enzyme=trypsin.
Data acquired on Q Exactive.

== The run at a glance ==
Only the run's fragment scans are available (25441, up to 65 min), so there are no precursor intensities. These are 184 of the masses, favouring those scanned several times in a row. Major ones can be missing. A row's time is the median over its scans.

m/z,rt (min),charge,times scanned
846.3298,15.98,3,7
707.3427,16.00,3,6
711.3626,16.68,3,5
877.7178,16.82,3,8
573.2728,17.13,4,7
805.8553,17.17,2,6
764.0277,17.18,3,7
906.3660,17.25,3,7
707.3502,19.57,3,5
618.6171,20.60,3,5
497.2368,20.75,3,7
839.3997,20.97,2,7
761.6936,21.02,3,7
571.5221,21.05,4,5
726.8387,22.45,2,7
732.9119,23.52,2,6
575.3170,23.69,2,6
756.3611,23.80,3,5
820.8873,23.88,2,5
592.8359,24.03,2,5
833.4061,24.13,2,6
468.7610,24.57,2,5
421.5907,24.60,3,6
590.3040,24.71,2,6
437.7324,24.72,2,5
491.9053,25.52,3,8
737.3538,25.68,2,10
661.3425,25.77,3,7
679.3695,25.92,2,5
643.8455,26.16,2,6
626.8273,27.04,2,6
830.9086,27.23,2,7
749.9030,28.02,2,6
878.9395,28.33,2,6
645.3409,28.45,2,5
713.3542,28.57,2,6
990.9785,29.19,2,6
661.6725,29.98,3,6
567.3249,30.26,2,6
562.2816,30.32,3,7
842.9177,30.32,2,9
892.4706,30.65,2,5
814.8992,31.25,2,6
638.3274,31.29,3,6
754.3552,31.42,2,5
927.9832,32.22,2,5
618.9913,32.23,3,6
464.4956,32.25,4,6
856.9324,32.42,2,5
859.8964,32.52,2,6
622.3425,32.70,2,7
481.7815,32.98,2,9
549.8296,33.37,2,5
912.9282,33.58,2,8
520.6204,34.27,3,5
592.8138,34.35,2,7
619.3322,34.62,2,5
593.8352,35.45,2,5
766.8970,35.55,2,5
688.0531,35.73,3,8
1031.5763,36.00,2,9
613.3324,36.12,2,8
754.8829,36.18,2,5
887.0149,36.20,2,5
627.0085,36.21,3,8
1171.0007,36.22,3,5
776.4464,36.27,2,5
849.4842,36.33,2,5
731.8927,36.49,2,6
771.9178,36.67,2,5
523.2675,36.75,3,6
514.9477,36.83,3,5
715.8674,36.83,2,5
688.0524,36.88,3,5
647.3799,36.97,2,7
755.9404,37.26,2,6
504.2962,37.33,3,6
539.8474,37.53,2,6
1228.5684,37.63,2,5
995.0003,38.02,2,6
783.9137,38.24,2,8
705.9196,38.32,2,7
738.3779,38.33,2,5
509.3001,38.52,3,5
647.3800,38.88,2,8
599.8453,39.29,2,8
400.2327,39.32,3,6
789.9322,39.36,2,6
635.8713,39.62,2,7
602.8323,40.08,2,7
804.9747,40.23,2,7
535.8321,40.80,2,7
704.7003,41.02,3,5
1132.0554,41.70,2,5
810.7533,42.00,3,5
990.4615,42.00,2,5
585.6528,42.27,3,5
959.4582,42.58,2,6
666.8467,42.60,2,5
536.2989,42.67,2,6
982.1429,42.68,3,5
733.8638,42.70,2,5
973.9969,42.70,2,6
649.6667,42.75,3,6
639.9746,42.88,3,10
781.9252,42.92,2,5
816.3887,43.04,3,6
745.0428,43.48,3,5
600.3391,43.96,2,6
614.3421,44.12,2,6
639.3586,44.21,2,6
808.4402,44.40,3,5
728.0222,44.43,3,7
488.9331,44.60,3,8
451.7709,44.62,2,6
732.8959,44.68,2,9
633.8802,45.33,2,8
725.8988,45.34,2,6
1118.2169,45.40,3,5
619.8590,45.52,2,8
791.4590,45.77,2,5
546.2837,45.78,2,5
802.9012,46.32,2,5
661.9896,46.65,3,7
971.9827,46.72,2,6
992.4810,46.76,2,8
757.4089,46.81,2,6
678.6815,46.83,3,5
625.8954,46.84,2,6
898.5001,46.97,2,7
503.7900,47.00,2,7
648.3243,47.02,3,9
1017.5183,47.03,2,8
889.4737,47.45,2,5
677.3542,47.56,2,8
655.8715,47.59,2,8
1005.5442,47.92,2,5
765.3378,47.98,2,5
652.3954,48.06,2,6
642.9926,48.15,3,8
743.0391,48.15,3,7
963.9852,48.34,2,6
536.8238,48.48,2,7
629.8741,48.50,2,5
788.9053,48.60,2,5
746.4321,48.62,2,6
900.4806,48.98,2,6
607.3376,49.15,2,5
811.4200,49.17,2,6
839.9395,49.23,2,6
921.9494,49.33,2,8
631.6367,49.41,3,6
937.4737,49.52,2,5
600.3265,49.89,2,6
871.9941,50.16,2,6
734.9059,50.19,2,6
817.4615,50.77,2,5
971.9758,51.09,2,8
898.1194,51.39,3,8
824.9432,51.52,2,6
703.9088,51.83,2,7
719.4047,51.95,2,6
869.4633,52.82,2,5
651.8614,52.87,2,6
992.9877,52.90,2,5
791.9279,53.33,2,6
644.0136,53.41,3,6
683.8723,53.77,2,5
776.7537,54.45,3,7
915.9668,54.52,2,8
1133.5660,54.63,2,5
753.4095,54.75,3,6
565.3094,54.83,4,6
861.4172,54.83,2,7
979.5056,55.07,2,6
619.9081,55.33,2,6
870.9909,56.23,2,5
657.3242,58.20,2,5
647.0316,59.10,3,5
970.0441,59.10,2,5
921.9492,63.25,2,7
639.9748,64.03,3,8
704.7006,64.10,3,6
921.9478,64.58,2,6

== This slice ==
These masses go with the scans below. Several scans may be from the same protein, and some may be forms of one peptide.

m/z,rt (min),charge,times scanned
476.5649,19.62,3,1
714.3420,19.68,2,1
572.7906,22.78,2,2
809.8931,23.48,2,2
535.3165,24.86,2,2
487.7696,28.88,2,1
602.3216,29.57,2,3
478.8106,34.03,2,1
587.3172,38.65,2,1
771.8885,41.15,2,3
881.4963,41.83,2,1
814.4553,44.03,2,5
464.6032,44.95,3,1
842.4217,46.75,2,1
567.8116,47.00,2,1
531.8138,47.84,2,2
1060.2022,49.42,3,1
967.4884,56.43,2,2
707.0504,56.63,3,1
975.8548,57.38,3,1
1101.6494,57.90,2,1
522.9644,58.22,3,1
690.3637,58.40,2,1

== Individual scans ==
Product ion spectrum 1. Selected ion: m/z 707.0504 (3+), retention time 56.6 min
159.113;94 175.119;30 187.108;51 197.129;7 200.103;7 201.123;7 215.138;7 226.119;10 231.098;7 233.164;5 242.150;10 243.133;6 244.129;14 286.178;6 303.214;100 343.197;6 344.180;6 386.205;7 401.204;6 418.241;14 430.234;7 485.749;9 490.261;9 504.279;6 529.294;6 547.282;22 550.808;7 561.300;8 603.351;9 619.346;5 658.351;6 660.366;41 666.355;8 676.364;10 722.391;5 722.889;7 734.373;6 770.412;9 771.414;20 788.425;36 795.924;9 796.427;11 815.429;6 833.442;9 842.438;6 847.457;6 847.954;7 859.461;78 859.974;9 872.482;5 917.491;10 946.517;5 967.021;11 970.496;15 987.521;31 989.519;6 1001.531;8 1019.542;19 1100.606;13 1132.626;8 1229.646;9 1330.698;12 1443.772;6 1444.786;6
Putative IDs: {"SVVDKFLTELQAQLEDKR": 0.99}
Peak labels:
- a2, 159.113
- y1, 175.119
- b2, 187.108
- LT-18 internal, 197.129
- QA internal, 200.103
- LT internal, 215.138
- TE internal, 231.098
- LQ internal, 242.150
- EL internal, 243.133
- DK internal, 244.129
- b3, 286.178
- y2, 303.214
- VDK internal, 343.197
- LTE internal, 344.180
- y6-17^2+, 386.205
- b4, 401.204
- y3, 418.241
- y7^2+, 430.234
- y8-17^2+, 485.749
- DKFL internal, 504.279
- b5, 529.294
- y4, 547.282
- y9^2+, 550.808
- b6-18, 658.351
- y5, 660.366
- b12^2+, 666.355
- b6, 676.364
- y12^2+, 722.391
- y12^2+ M+1, 722.889
- y6-18, 770.412
- y6, 788.425
- y13^2+, 795.924
- y13^2+ M+1, 796.427
- y7-17, 842.438
- y7, 859.461
- y14^2+, 859.974
- b8-18, 872.482
- y15^2+, 917.491
- y16^2+, 967.021
- y8-17, 970.496
- y8, 987.521
- b9-18, 1001.531
- b9, 1019.542
- y9, 1100.606
- b10, 1132.626
- y10, 1229.646
- y11, 1330.698
- y12, 1443.772
- y12 M+1, 1444.786

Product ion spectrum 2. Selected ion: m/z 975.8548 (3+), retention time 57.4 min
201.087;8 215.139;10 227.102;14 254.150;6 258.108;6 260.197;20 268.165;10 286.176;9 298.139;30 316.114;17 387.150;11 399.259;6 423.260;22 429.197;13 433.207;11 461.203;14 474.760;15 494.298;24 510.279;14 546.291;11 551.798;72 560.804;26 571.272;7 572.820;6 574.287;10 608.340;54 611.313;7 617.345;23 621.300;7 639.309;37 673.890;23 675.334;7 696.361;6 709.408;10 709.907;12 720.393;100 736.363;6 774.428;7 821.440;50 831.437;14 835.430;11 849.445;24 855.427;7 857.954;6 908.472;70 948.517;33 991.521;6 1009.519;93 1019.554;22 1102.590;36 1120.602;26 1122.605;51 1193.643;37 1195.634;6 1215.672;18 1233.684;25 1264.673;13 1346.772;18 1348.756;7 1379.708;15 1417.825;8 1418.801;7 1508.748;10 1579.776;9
Putative IDs: not identified

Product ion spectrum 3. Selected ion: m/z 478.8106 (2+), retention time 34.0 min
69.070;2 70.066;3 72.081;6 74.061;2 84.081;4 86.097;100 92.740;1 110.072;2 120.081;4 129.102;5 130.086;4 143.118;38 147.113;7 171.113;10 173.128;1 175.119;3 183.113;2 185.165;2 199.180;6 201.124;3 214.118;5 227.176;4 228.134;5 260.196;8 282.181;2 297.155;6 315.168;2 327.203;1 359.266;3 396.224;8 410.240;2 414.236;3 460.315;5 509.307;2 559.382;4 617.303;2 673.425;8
Putative IDs: {"GLINVTVIK": 0.99}
Peak labels:
- imm V, 72.081
- imm T, 74.061
- imm K-17, 84.081
- imm L/I, 86.097
- y1-18, 129.102
- y1-17, 130.086
- a2, 143.118
- y1, 147.113
- b2, 171.113
- VT-28 internal, 173.128
- VT-18 internal, 183.113
- LI-28 internal, 199.180
- VT internal, 201.124
- NV internal, 214.118
- LI internal, 227.176
- IN internal, 228.134
- y2, 260.196
- NVT-18 internal, 297.155
- NVT internal, 315.168
- INV internal, 327.203
- y3, 359.266
- NVTV internal, 414.236
- y4, 460.315
- y5, 559.382
- y6, 673.425

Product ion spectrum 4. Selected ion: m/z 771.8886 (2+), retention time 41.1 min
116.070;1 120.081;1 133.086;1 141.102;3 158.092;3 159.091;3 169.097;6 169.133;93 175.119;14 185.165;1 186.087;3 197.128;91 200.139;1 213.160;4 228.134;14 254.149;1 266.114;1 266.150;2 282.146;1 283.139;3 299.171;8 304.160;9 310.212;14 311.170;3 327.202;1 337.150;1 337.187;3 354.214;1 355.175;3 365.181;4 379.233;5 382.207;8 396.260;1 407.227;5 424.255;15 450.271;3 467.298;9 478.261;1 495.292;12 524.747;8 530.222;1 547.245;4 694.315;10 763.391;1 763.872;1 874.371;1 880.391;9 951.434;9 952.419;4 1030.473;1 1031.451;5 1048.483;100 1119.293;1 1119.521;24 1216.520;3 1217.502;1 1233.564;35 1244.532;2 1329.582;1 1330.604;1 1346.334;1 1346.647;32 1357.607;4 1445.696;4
Putative IDs: {"PVINAPAWFNEER": 0.99}
Peak labels:
- imm F, 120.081
- AP-28 internal, 141.102
- y1-17, 158.092
- imm W, 159.091
- AP internal, 169.097
- a2, 169.133
- y1, 175.119
- VI-28 internal, 185.165
- NA internal, 186.087
- b2, 197.128
- IN-28 internal, 200.139
- VI internal, 213.160
- IN internal, 228.134
- NAP internal, 283.139
- INA internal, 299.171
- y2, 304.160
- b3, 310.212
- VIN internal, 327.202
- PAW internal, 355.175
- a4, 396.260
- b4-17, 407.227
- b4, 424.255
- a5, 467.298
- b5-17, 478.261
- b5, 495.292
- y8^2+, 524.747
- y4-17, 530.222
- y4, 547.245
- y5, 694.315
- y6, 880.391
- y7, 951.434
- y8-18, 1030.473
- y8-17, 1031.451
- y8, 1048.483
- y9, 1119.521
- y10, 1233.564
- y11, 1346.647

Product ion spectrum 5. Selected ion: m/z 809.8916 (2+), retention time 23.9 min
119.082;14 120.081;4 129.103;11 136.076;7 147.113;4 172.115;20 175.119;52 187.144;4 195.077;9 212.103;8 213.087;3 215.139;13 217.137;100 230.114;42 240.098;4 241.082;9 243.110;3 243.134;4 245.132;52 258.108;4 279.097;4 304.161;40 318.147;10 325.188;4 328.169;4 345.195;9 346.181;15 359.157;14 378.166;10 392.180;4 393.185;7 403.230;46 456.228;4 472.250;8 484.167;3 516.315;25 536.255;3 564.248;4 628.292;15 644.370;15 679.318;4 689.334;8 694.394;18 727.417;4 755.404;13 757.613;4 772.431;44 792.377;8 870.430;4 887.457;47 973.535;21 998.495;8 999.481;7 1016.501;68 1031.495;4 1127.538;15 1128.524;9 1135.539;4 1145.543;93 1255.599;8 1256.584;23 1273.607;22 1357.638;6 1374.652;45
Putative IDs: {"MLTQEEDQQLVER": 0.99}
Peak labels:
- y1, 175.119
- LT-28 internal, 187.144
- TQ-18 internal, 212.103
- LT internal, 215.139
- a2, 217.137
- TQ internal, 230.114
- QE-18 internal, 240.098
- b2, 245.132
- QE internal, 258.108
- y2, 304.161
- b3-18, 328.169
- b3, 346.181
- TQE internal, 359.157
- y3, 403.230
- b4-18, 456.228
- y4, 516.315
- y5, 644.370
- y11-17^2+, 679.318
- y6-17, 755.404
- y6, 772.431
- y7-17, 870.430
- y7, 887.457
- y8-18, 998.495
- y8-17, 999.481
- y8, 1016.501
- y9-18, 1127.538
- y9-17, 1128.524
- y9, 1145.543
- y10-18, 1255.599
- y10-17, 1256.584
- y10, 1273.607
- y11, 1374.652

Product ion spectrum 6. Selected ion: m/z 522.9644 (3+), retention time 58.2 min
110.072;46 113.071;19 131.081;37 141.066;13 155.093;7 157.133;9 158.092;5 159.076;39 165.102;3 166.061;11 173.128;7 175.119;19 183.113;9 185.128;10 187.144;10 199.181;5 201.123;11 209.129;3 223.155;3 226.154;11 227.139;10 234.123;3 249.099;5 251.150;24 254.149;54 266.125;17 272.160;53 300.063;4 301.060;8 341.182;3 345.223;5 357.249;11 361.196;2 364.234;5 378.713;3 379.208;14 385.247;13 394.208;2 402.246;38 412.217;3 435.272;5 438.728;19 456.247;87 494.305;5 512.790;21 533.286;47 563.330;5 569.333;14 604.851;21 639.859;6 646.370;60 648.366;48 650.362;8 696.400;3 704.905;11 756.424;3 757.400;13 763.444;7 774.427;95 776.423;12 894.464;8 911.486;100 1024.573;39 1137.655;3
Putative IDs: {"GTLSAIIHQLMGGLR": 0.99}
Peak labels:
- imm H, 110.072
- a2, 131.081
- b2-18, 141.066
- AI-28 internal, 157.133
- y1-17, 158.092
- b2, 159.076
- LS-28 internal, 173.128
- y1, 175.119
- LS-18 internal, 183.113
- AI internal, 185.128
- LS internal, 201.123
- IH-28 internal, 223.155
- IH internal, 251.150
- b3-18, 254.149
- HQ internal, 266.125
- b3, 272.160
- b4-18, 341.182
- y3, 345.223
- IIH internal, 364.234
- y7-17^2+, 379.208
- LSAI internal, 385.247
- y4, 402.246
- b5-18, 412.217
- AIIH internal, 435.272
- y8^2+, 456.247
- y9^2+, 512.790
- y5, 533.286
- y10^2+, 569.333
- y11^2+, 604.851
- y12-17^2+, 639.859
- y6, 646.370
- y12^2+, 648.366
- y13-17^2+, 696.400
- y13^2+, 704.905
- y7-17, 757.400
- y7, 774.427
- y8-17, 894.464
- y8, 911.486
- y9, 1024.573
- y10, 1137.655

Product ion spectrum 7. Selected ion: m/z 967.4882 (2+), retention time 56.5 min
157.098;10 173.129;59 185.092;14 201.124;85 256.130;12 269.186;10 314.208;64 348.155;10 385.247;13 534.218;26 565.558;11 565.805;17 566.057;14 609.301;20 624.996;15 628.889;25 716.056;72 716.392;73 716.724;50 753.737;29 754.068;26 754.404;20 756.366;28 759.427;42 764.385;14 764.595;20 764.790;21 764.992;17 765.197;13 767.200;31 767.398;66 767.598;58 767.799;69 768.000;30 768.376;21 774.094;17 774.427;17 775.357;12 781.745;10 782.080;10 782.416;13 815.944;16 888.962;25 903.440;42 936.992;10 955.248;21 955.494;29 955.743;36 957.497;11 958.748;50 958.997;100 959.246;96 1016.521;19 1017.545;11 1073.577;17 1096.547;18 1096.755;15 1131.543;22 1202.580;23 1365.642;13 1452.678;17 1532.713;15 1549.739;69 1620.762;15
Putative IDs: {"SIIAPSYADIFFNNSFK": 0.99}
Peak labels:
- a2, 173.129
- b2, 201.124
- APS internal, 256.130
- b3, 314.208
- PSY internal, 348.155
- b4, 385.247
- PSYAD internal, 534.218
- y5, 609.301
- y6, 756.366
- y13^2+, 775.357
- y7, 903.440
- y8, 1016.521
- y9, 1131.543
- y10, 1202.580
- y11, 1365.642
- y12, 1452.678
- y13-17, 1532.713
- y13, 1549.739
- y14, 1620.762

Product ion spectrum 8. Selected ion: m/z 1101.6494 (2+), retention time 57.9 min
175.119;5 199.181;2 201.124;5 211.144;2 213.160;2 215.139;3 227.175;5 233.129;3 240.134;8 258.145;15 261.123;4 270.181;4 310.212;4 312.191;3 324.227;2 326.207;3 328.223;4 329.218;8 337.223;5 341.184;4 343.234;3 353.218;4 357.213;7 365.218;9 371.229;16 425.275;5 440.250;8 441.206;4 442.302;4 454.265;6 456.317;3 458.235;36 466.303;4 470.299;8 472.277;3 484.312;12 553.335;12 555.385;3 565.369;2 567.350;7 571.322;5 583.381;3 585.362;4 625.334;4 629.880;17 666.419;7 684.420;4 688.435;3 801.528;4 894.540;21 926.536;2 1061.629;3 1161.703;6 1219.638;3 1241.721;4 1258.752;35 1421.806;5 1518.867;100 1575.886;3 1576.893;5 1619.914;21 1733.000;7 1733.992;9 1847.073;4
Putative IDs: {"VTGVLLTPYPPGIPLLIPGER": 0.99}
Peak labels:
- y1, 175.119
- LL-28 internal, 199.181
- b2, 201.124
- IP internal, 211.144
- VL internal, 213.160
- LT internal, 215.139
- LL internal, 227.175
- PY-28 internal, 233.129
- b3-18, 240.134
- b3, 258.145
- PY internal, 261.123
- GVL internal, 270.181
- LLT-18 internal, 310.212
- LTP internal, 312.191
- IPL internal, 324.227
- LLT internal, 328.223
- a4, 329.218
- b4, 357.213
- PPGI internal, 365.218
- TGVL internal, 371.229
- LLTP internal, 425.275
- y4-17, 441.206
- a5, 442.302
- y4, 458.235
- b5, 470.299
- a6, 555.385
- b6-18, 565.369
- y5, 571.322
- b6, 583.381
- PYPPGI internal, 625.334
- y12^2+, 629.880
- b7-18, 666.419
- y8, 894.540
- b9-18, 926.536
- y11, 1161.703
- y12-17, 1241.721
- y12, 1258.752
- y13, 1421.806
- y15, 1619.914
- y16, 1733.000
- y16 M+1, 1733.992

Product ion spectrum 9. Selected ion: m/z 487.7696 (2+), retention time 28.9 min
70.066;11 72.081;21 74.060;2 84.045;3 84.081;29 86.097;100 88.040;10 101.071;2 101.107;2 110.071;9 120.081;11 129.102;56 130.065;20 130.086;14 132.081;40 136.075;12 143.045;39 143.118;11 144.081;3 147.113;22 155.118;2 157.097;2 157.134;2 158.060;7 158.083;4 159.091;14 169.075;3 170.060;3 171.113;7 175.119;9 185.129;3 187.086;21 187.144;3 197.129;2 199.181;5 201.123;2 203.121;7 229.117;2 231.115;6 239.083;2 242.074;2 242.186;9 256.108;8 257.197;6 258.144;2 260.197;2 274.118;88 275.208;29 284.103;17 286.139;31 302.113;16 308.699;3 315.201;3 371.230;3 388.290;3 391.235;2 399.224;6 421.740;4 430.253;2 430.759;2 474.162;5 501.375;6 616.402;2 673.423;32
Putative IDs: {"DWGDLIKK": 0.99}
Peak labels:
- imm K-17, 84.081
- imm L/I, 86.097
- a1, 88.040
- imm K, 101.107
- y1-18, 129.102
- y1-17, 130.086
- y1, 147.113
- imm W, 159.091
- DL-28 internal, 201.123
- DL internal, 229.117
- IK internal, 242.186
- y2-18, 257.197
- a2, 274.118
- y2, 275.208
- b2-18, 284.103
- GDL internal, 286.139
- b2, 302.113
- y3, 388.290
- GDLI internal, 399.224
- y7-17^2+, 421.740
- y7^2+, 430.253
- y7^2+ M+1, 430.759
- b4, 474.162
- y4, 501.375
- y5, 616.402
- y6, 673.423

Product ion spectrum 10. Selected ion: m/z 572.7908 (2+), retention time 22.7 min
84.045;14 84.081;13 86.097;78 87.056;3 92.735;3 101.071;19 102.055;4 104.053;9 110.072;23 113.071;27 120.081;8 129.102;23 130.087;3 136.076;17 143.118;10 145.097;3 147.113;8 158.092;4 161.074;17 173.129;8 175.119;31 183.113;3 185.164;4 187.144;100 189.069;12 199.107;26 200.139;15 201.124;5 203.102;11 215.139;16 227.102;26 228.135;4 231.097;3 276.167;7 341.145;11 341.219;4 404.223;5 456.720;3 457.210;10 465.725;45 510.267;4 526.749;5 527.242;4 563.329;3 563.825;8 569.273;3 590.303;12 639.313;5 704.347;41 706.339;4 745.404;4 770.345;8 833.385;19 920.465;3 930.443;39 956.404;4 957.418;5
Putative IDs: {"TLPENWQTR": 0.99}
Peak labels:
- imm E-18, 84.045
- imm L/I, 86.097
- imm N, 87.056
- imm Q, 101.071
- imm E, 102.055
- y1-17, 158.092
- y1, 175.119
- a2, 187.144
- PE-28 internal, 199.107
- b2, 215.139
- PE internal, 227.102
- y2, 276.167
- PEN internal, 341.145
- y3, 404.223
- y7-18^2+, 456.720
- y7-17^2+, 457.210
- y7^2+, 465.725
- y4, 590.303
- y5, 704.347
- y6, 833.385
- y7, 930.443

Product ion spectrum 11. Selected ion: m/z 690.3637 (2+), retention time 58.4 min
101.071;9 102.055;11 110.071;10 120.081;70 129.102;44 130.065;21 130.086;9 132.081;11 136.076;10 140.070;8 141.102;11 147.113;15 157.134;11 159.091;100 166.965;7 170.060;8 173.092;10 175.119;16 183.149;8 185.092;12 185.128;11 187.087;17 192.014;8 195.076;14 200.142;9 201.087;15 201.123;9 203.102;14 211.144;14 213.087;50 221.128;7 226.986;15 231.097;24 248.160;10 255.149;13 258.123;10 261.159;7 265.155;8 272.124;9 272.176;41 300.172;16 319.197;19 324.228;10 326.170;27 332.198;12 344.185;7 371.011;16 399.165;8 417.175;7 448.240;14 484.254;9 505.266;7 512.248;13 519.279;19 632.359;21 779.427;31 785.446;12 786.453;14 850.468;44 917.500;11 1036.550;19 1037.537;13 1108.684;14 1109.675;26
Putative IDs: {"ETLWAFLAEATK": 0.99}
Peak labels:
- a1, 102.055
- imm F, 120.081
- y1-18, 129.102
- y1-17, 130.086
- y1, 147.113
- LA-28 internal, 157.134
- imm W, 159.091
- AT internal, 173.092
- LA internal, 185.128
- AE internal, 201.087
- a2, 203.102
- b2-18, 213.087
- b2, 231.097
- y2, 248.160
- WA internal, 258.123
- FL internal, 261.159
- AEA internal, 272.124
- LW-28 internal, 272.176
- LW internal, 300.172
- y3, 319.197
- b3-18, 326.170
- AFL internal, 332.198
- b3, 344.185
- y4, 448.240
- b4-18, 512.248
- y5, 519.279
- y6, 632.359
- y7, 779.427
- y8, 850.468
- y9, 1036.550

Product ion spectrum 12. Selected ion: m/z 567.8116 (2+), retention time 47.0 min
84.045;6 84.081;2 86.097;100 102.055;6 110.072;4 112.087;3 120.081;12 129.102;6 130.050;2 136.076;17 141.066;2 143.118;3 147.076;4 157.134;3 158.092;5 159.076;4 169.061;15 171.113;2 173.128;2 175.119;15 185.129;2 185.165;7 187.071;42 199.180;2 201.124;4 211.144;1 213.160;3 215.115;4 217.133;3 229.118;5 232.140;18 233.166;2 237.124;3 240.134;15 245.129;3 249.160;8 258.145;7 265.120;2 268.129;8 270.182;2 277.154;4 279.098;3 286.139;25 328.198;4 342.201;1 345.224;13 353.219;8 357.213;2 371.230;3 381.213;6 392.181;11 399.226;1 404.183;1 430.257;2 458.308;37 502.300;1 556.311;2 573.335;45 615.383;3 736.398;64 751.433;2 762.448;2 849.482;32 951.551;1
Putative IDs: {"EGVLYDLLGR": 0.99}
Peak labels:
- imm E-18, 84.045
- imm L/I, 86.097
- a1, 102.055
- imm R-17, 112.087
- imm Y, 136.076
- LG-28 internal, 143.118
- y1-17, 158.092
- a2, 159.076
- b2-18, 169.061
- LG internal, 171.113
- y1, 175.119
- VL-28 internal, 185.165
- b2, 187.071
- DL-28 internal, 201.124
- VL internal, 213.160
- y2-17, 215.115
- DL internal, 229.118
- y2, 232.140
- LY-28 internal, 249.160
- a3, 258.145
- b3-18, 268.129
- GVL internal, 270.182
- LY internal, 277.154
- YD internal, 279.098
- b3, 286.139
- y3-17, 328.198
- DLL internal, 342.201
- y3, 345.224
- a4, 371.230
- b4-18, 381.213
- LYD internal, 392.181
- b4, 399.226
- y4, 458.308
- y5-17, 556.311
- y5, 573.335
- y6, 736.398
- y7, 849.482

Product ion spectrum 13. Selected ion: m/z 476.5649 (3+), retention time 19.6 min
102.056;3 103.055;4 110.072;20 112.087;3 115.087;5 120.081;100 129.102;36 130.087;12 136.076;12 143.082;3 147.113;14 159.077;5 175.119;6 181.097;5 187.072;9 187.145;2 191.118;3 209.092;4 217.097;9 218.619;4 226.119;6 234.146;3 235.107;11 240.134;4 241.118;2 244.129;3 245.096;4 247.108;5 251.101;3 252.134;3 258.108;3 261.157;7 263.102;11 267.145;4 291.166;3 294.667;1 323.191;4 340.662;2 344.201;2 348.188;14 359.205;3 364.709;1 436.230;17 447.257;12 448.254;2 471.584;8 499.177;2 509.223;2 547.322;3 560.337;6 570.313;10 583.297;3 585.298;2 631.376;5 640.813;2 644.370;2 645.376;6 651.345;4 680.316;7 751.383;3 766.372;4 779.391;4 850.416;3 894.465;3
Putative IDs: {"FDAAEKDYNLNK": 0.99}
Peak labels:
- imm E, 102.056
- AA-28 internal, 115.087
- imm F, 120.081
- y1-18, 129.102
- y1-17, 130.087
- imm Y, 136.076
- AA internal, 143.082
- y1, 147.113
- DA-28 internal, 159.077
- DA internal, 187.072
- a2, 235.107
- y2-17, 244.129
- DAA internal, 258.108
- y2, 261.157
- b2, 263.102
- y10^2+, 583.297
- y11^2+, 640.813
- y5, 651.345
- y6, 766.372
- y7, 894.465

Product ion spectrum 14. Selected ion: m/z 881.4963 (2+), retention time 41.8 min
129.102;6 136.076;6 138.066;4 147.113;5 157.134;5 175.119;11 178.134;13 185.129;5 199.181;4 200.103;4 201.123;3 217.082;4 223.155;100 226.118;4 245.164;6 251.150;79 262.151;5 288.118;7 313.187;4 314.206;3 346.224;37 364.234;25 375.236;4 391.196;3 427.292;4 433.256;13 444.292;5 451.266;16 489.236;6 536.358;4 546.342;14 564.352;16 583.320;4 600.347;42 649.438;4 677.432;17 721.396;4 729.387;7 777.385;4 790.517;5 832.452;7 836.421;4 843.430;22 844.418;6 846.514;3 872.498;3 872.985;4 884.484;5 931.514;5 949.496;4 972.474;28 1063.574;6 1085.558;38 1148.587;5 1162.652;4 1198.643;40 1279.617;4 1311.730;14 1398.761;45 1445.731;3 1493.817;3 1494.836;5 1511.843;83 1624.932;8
Putative IDs: {"HIISLLLENEPGALSR": 0.99}
Peak labels:
- AL-28 internal, 157.134
- y1, 175.119
- AL internal, 185.129
- IS internal, 201.123
- a2, 223.155
- PGA internal, 226.118
- b2, 251.150
- y2, 262.151
- IIS internal, 314.206
- b3-18, 346.224
- b3, 364.234
- y3, 375.236
- IISL internal, 427.292
- b4-18, 433.256
- b4, 451.266
- a5, 536.358
- b5-18, 546.342
- b5, 564.352
- y6-17, 583.320
- y6, 600.347
- a6, 649.438
- b6, 677.432
- y7, 729.387
- b7, 790.517
- y8, 843.430
- prec-18^2+, 872.498
- prec-17^2+, 872.985
- y9, 972.474
- y10, 1085.558
- b10, 1162.652
- y11, 1198.643
- y12, 1311.730
- y13, 1398.761
- y14-18, 1493.817
- y14, 1511.843
- y15, 1624.932

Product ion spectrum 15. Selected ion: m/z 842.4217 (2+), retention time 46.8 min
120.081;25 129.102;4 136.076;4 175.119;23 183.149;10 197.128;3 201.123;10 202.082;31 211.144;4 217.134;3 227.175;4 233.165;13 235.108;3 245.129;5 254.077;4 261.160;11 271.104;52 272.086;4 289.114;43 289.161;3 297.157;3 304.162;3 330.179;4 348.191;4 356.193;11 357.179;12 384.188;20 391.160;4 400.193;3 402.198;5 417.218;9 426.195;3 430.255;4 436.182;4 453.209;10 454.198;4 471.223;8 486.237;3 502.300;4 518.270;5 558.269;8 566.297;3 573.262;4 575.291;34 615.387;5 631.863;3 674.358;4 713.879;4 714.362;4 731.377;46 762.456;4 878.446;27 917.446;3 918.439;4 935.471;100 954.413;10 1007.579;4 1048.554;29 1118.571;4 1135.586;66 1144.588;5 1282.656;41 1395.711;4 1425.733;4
Putative IDs: {"SNSLFSLGFGVGTQNR": 0.90}
Peak labels:
- imm F, 120.081
- y1, 175.119
- SL internal, 201.123
- b2, 202.082
- LF-28 internal, 233.165
- FS internal, 235.108
- LF internal, 261.160
- b3-18, 271.104
- b3-17, 272.086
- b3, 289.114
- y2, 289.161
- SLF-18 internal, 330.179
- SLF internal, 348.191
- b4-18, 384.188
- y3-17, 400.193
- b4, 402.198
- y3, 417.218
- y4, 518.270
- y5-17, 558.269
- y5, 575.291
- y6, 674.358
- y7, 731.377
- y8, 878.446
- y9-17, 918.439
- y9, 935.471
- y10, 1048.554
- y11, 1135.586
- y12, 1282.656

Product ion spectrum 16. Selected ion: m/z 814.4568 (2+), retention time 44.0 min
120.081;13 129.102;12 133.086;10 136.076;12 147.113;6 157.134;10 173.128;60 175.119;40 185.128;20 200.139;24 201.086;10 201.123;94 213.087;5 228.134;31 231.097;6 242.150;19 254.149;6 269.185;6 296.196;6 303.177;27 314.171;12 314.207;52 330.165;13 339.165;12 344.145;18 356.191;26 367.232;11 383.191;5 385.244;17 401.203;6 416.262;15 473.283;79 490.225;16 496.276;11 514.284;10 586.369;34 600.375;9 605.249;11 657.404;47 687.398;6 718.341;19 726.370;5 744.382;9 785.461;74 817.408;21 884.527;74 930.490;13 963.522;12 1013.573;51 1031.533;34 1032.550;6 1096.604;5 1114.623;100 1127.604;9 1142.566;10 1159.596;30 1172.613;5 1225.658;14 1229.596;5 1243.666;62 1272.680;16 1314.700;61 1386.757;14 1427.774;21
Putative IDs: {"SLLAETEVQAIGLGAR": 0.99}
Peak labels:
- LA-28 internal, 157.134
- a2, 173.128
- y1, 175.119
- LA internal, 185.128
- VQ-28 internal, 200.139
- AE internal, 201.086
- b2, 201.123
- ET-18 internal, 213.087
- VQ internal, 228.134
- ET internal, 231.097
- AIG internal, 242.150
- b3-18, 296.196
- y3, 303.177
- LAE internal, 314.171
- b3, 314.207
- TEV internal, 330.165
- b4-18, 367.232
- b4, 385.244
- y4, 416.262
- y5, 473.283
- b5-18, 496.276
- b5, 514.284
- y6, 586.369
- y7, 657.404
- b7-18, 726.370
- b7, 744.382
- y8, 785.461
- y9, 884.527
- y10, 1013.573
- y11-18, 1096.604
- y11, 1114.623
- y12-18, 1225.658
- y12, 1243.666
- y13, 1314.700
- y14, 1427.774

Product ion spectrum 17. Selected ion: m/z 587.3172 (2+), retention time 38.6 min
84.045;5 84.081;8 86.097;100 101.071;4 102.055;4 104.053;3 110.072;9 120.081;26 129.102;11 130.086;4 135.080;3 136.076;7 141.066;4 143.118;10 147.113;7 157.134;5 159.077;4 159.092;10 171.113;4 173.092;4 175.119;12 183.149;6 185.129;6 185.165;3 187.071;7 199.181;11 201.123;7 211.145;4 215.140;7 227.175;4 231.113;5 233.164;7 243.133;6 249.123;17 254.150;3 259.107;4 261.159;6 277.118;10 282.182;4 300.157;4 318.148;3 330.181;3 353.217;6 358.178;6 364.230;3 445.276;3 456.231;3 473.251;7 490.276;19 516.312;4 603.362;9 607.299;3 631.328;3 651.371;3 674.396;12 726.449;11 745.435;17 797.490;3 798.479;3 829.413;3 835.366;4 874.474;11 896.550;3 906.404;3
Putative IDs: {"ADIEAALPGFR(me)": 0.35, "something unlisted": 0.65}
Peak labels:
- imm E-18, 84.045
- imm L/I, 86.097
- imm E, 102.055
- imm F, 120.081
- AL-28 internal, 157.134
- a2, 159.077
- LP-28 internal, 183.149
- AL internal, 185.129
- b2, 187.071
- LP internal, 211.145
- IE-28 internal, 215.140
- IE internal, 243.133
- ALP internal, 282.182
- b3, 300.157
- AALP internal, 353.217
- y4-17, 473.251
- y4, 490.276
- y5, 603.362
- y6, 674.396
- y7, 745.435
- y8, 874.474

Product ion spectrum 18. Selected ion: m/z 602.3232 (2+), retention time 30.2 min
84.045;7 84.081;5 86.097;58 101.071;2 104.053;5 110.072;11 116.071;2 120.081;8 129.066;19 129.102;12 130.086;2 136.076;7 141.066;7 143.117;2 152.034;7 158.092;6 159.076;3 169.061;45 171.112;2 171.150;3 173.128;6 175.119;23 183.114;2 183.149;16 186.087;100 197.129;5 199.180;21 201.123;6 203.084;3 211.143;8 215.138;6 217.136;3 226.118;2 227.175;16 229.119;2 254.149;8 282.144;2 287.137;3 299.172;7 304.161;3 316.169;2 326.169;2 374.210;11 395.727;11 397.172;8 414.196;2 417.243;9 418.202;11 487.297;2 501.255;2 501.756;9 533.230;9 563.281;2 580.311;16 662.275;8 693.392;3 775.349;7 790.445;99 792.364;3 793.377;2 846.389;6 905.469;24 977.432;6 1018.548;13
Putative IDs: {"GQLDPIYIER": 0.99}
Peak labels:
- imm E-18, 84.045
- imm L/I, 86.097
- imm Q, 101.071
- imm Y, 136.076
- a2, 158.092
- b2-17, 169.061
- y1, 175.119
- PI-28 internal, 183.149
- b2, 186.087
- LD-28 internal, 201.123
- PI internal, 211.143
- LD internal, 229.119
- b3-17, 282.144
- y2-17, 287.137
- b3, 299.172
- y2, 304.161
- LDP internal, 326.169
- PIY internal, 374.210
- y6^2+, 395.727
- b4-17, 397.172
- b4, 414.196
- y3, 417.243
- y4-17, 563.281
- y4, 580.311
- y5, 693.392
- y6, 790.445
- y7, 905.469
- y8, 1018.548

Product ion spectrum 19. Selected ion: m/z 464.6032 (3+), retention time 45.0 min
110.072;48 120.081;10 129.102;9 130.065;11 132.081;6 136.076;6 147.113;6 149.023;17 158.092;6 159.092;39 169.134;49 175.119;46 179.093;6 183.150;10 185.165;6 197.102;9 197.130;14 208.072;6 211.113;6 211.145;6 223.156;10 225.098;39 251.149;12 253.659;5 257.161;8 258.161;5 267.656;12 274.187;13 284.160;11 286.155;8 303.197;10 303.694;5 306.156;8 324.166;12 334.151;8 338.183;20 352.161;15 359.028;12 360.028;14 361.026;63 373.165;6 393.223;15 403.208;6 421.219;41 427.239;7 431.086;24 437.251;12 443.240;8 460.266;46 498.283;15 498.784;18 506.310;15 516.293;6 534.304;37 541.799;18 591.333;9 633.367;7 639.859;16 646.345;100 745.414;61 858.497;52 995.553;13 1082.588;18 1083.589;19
Putative IDs: {"LPVSHLVWWVR": 0.99}
Peak labels:
- imm H, 110.072
- y1-17, 158.092
- imm W, 159.092
- PV-28 internal, 169.134
- y1, 175.119
- a2, 183.150
- SH-28 internal, 197.102
- PV internal, 197.130
- b2, 211.145
- HL-28 internal, 223.156
- SH internal, 225.098
- HL internal, 251.149
- y2-17, 257.161
- VW-28 internal, 258.161
- b5^2+, 267.656
- y2, 274.187
- PVS internal, 284.160
- VW internal, 286.155
- VSH-18 internal, 306.156
- VSH internal, 324.166
- SHL internal, 338.183
- WW internal, 373.165
- PVSH internal, 421.219
- VSHL internal, 437.251
- y3-17, 443.240
- y3, 460.266
- y7^2+, 498.283
- y7^2+ M+1, 498.784
- a5, 506.310
- b5-18, 516.293
- b5, 534.304
- y8^2+, 541.799
- y9^2+, 591.333
- PVSHLV internal, 633.367
- y10^2+, 639.859
- y4, 646.345
- y5, 745.414
- y6, 858.497
- y7, 995.553
- y8, 1082.588
- y8 M+1, 1083.589

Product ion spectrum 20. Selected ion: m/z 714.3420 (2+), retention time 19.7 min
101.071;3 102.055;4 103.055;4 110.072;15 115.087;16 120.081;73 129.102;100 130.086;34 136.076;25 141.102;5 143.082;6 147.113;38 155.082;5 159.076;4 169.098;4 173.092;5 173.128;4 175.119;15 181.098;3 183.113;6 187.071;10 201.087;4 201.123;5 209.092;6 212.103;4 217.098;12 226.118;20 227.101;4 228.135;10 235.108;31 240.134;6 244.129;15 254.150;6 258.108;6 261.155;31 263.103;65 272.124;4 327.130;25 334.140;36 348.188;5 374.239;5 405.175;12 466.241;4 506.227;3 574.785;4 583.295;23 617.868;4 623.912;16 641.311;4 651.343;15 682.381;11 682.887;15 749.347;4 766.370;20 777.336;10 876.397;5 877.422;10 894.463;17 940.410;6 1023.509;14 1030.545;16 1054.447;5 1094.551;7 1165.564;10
The same neutral mass as scan 13, in a different charge state and at about the same time. Recurring here: that scan's b2, y1, y2, y5, y6, y7 and y10^2+.
Putative IDs: {"FDAAEKDYNLNK": 0.99}
Peak labels:
- imm E, 102.055
- AA-28 internal, 115.087
- imm F, 120.081
- y1-18, 129.102
- y1-17, 130.086
- imm Y, 136.076
- AA internal, 143.082
- y1, 147.113
- DA-28 internal, 159.076
- AE-28 internal, 173.092
- DA internal, 187.071
- AE internal, 201.087
- NL internal, 228.135
- a2, 235.108
- y2-17, 244.129
- DAA internal, 258.108
- y2, 261.155
- b2, 263.103
- AAE internal, 272.124
- b3, 334.140
- y3, 374.239
- b4, 405.175
- DYNL internal, 506.227
- y10-17^2+, 574.785
- y10^2+, 583.295
- y5, 651.343
- y6-17, 749.347
- y6, 766.370
- b7, 777.336
- y7, 894.463
- b8, 940.410
- y8, 1023.509
- b9, 1054.447
- y9, 1094.551

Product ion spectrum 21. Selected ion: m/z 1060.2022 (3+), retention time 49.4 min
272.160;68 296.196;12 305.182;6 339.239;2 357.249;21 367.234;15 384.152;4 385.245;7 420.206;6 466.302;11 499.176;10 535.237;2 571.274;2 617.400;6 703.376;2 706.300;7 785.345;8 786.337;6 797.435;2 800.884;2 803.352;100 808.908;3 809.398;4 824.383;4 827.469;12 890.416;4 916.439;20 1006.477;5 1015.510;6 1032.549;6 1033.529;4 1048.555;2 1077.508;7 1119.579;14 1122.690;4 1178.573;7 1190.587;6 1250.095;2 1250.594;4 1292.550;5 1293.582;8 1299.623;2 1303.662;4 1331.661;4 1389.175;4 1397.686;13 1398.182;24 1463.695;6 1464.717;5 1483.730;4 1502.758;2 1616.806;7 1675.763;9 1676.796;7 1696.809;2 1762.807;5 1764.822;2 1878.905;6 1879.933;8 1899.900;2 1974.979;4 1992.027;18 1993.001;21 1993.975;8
Putative IDs: {"TLGIPVVAVVDTNHSPDGIDYVIPGNDDSAK": 0.99}
Peak labels:
- b3, 272.160
- PVV internal, 296.196
- y3, 305.182
- a4, 357.249
- b4-18, 367.234
- PGND internal, 384.152
- b4, 385.245
- y4, 420.206
- PVVAV internal, 466.302
- PGNDD internal, 499.176
- y5, 535.237
- y7, 706.300
- y8-18, 785.345
- y8-17, 786.337
- y8, 803.352
- y9, 916.439
- y10, 1015.510
- y11, 1178.573
- y24^2+, 1250.095
- y24^2+ M+1, 1250.594
- y12, 1293.582
- y25^2+, 1299.623
- y27-17^2+, 1389.175
- y27^2+, 1397.686
- y27^2+ M+1, 1398.182
- y14, 1463.695
- y16, 1675.763
- y17, 1762.807
- y18, 1899.900

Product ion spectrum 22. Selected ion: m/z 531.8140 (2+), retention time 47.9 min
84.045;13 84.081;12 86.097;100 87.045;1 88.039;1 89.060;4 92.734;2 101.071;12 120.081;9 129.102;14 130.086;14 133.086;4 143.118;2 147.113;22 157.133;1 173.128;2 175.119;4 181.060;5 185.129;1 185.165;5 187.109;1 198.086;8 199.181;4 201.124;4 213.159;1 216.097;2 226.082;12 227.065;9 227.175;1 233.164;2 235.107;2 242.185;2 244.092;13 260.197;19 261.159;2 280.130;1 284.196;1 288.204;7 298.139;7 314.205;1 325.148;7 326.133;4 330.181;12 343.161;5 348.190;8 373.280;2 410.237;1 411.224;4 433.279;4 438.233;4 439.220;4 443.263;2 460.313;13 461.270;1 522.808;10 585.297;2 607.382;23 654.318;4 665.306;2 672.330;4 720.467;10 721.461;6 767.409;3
Putative IDs: {"QDVIFSLLK": 0.99}
Peak labels:
- imm Q-17, 84.045
- imm K-17, 84.081
- imm L/I, 86.097
- imm D, 88.039
- a1, 101.071
- imm F, 120.081
- y1-18, 129.102
- y1-17, 130.086
- y1, 147.113
- SL-28 internal, 173.128
- VI-28 internal, 185.165
- LL-28 internal, 199.181
- SL internal, 201.124
- VI internal, 213.159
- a2, 216.097
- b2-18, 226.082
- b2-17, 227.065
- LL internal, 227.175
- IF-28 internal, 233.164
- FS internal, 235.107
- y2-18, 242.185
- b2, 244.092
- y2, 260.197
- IF internal, 261.159
- SLL internal, 314.205
- b3-18, 325.148
- b3-17, 326.133
- IFS-18 internal, 330.181
- b3, 343.161
- IFS internal, 348.190
- y3, 373.280
- b4-18, 438.233
- b4-17, 439.220
- y4, 460.313
- prec-18^2+, 522.808
- b5-18, 585.297
- y5, 607.382
- b6-18, 672.330
- y6, 720.467

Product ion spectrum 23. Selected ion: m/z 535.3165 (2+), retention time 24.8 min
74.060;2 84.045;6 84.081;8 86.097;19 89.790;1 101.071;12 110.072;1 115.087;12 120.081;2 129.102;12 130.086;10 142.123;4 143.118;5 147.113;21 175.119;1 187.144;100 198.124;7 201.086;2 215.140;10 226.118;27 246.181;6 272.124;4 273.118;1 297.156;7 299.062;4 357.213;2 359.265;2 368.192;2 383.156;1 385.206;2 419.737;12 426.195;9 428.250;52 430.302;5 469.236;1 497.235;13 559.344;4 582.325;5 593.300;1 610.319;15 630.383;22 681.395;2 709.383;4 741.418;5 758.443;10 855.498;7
Putative IDs: {"TIPQAEALVK": 0.99}
Peak labels:
- a1, 74.060
- imm E-18, 84.045
- imm K-17, 84.081
- imm L/I, 86.097
- imm Q, 101.071
- y1-18, 129.102
- y1-17, 130.086
- y1, 147.113
- a2, 187.144
- PQ-28 internal, 198.124
- AE internal, 201.086
- b2, 215.140
- PQ internal, 226.118
- y2, 246.181
- AEA internal, 272.124
- PQA internal, 297.156
- y3, 359.265
- AEAL internal, 385.206
- y8-17^2+, 419.737
- PQAE internal, 426.195
- y8^2+, 428.250
- y4, 430.302
- PQAEA internal, 497.235
- y5, 559.344
- PQAEAL internal, 610.319
- y6, 630.383
- y7-17, 741.418
- y7, 758.443
- y8, 855.498

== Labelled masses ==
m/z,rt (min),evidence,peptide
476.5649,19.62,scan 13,FDAAEKDYNLNK
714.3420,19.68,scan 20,FDAAEKDYNLNK
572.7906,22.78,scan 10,TLPENWQTR
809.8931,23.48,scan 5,MLTQEEDQQLVER
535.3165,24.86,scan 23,TIPQAEALVK
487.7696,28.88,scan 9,DWGDLIKK
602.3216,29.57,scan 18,GQLDPIYIER
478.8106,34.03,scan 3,GLINVTVIK
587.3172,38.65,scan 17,ADIEAALPGFR(me) (only a guess)
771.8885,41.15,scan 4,PVINAPAWFNEER
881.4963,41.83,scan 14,HIISLLLENEPGALSR
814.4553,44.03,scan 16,SLLAETEVQAIGLGAR
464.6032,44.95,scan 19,LPVSHLVWWVR
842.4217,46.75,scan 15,SNSLFSLGFGVGTQNR
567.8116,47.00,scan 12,EGVLYDLLGR
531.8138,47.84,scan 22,QDVIFSLLK
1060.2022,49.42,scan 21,TLGIPVVAVVDTNHSPDGIDYVIPGNDDSAK
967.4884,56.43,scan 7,SIIAPSYADIFFNNSFK
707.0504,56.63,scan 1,SVVDKFLTELQAQLEDKR
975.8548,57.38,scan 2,unlabelled
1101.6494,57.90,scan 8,VTGVLLTPYPPGIPLLIPGER
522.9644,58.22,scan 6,GTLSAIIHQLMGGLR
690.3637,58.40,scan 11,ETLWAFLAEATK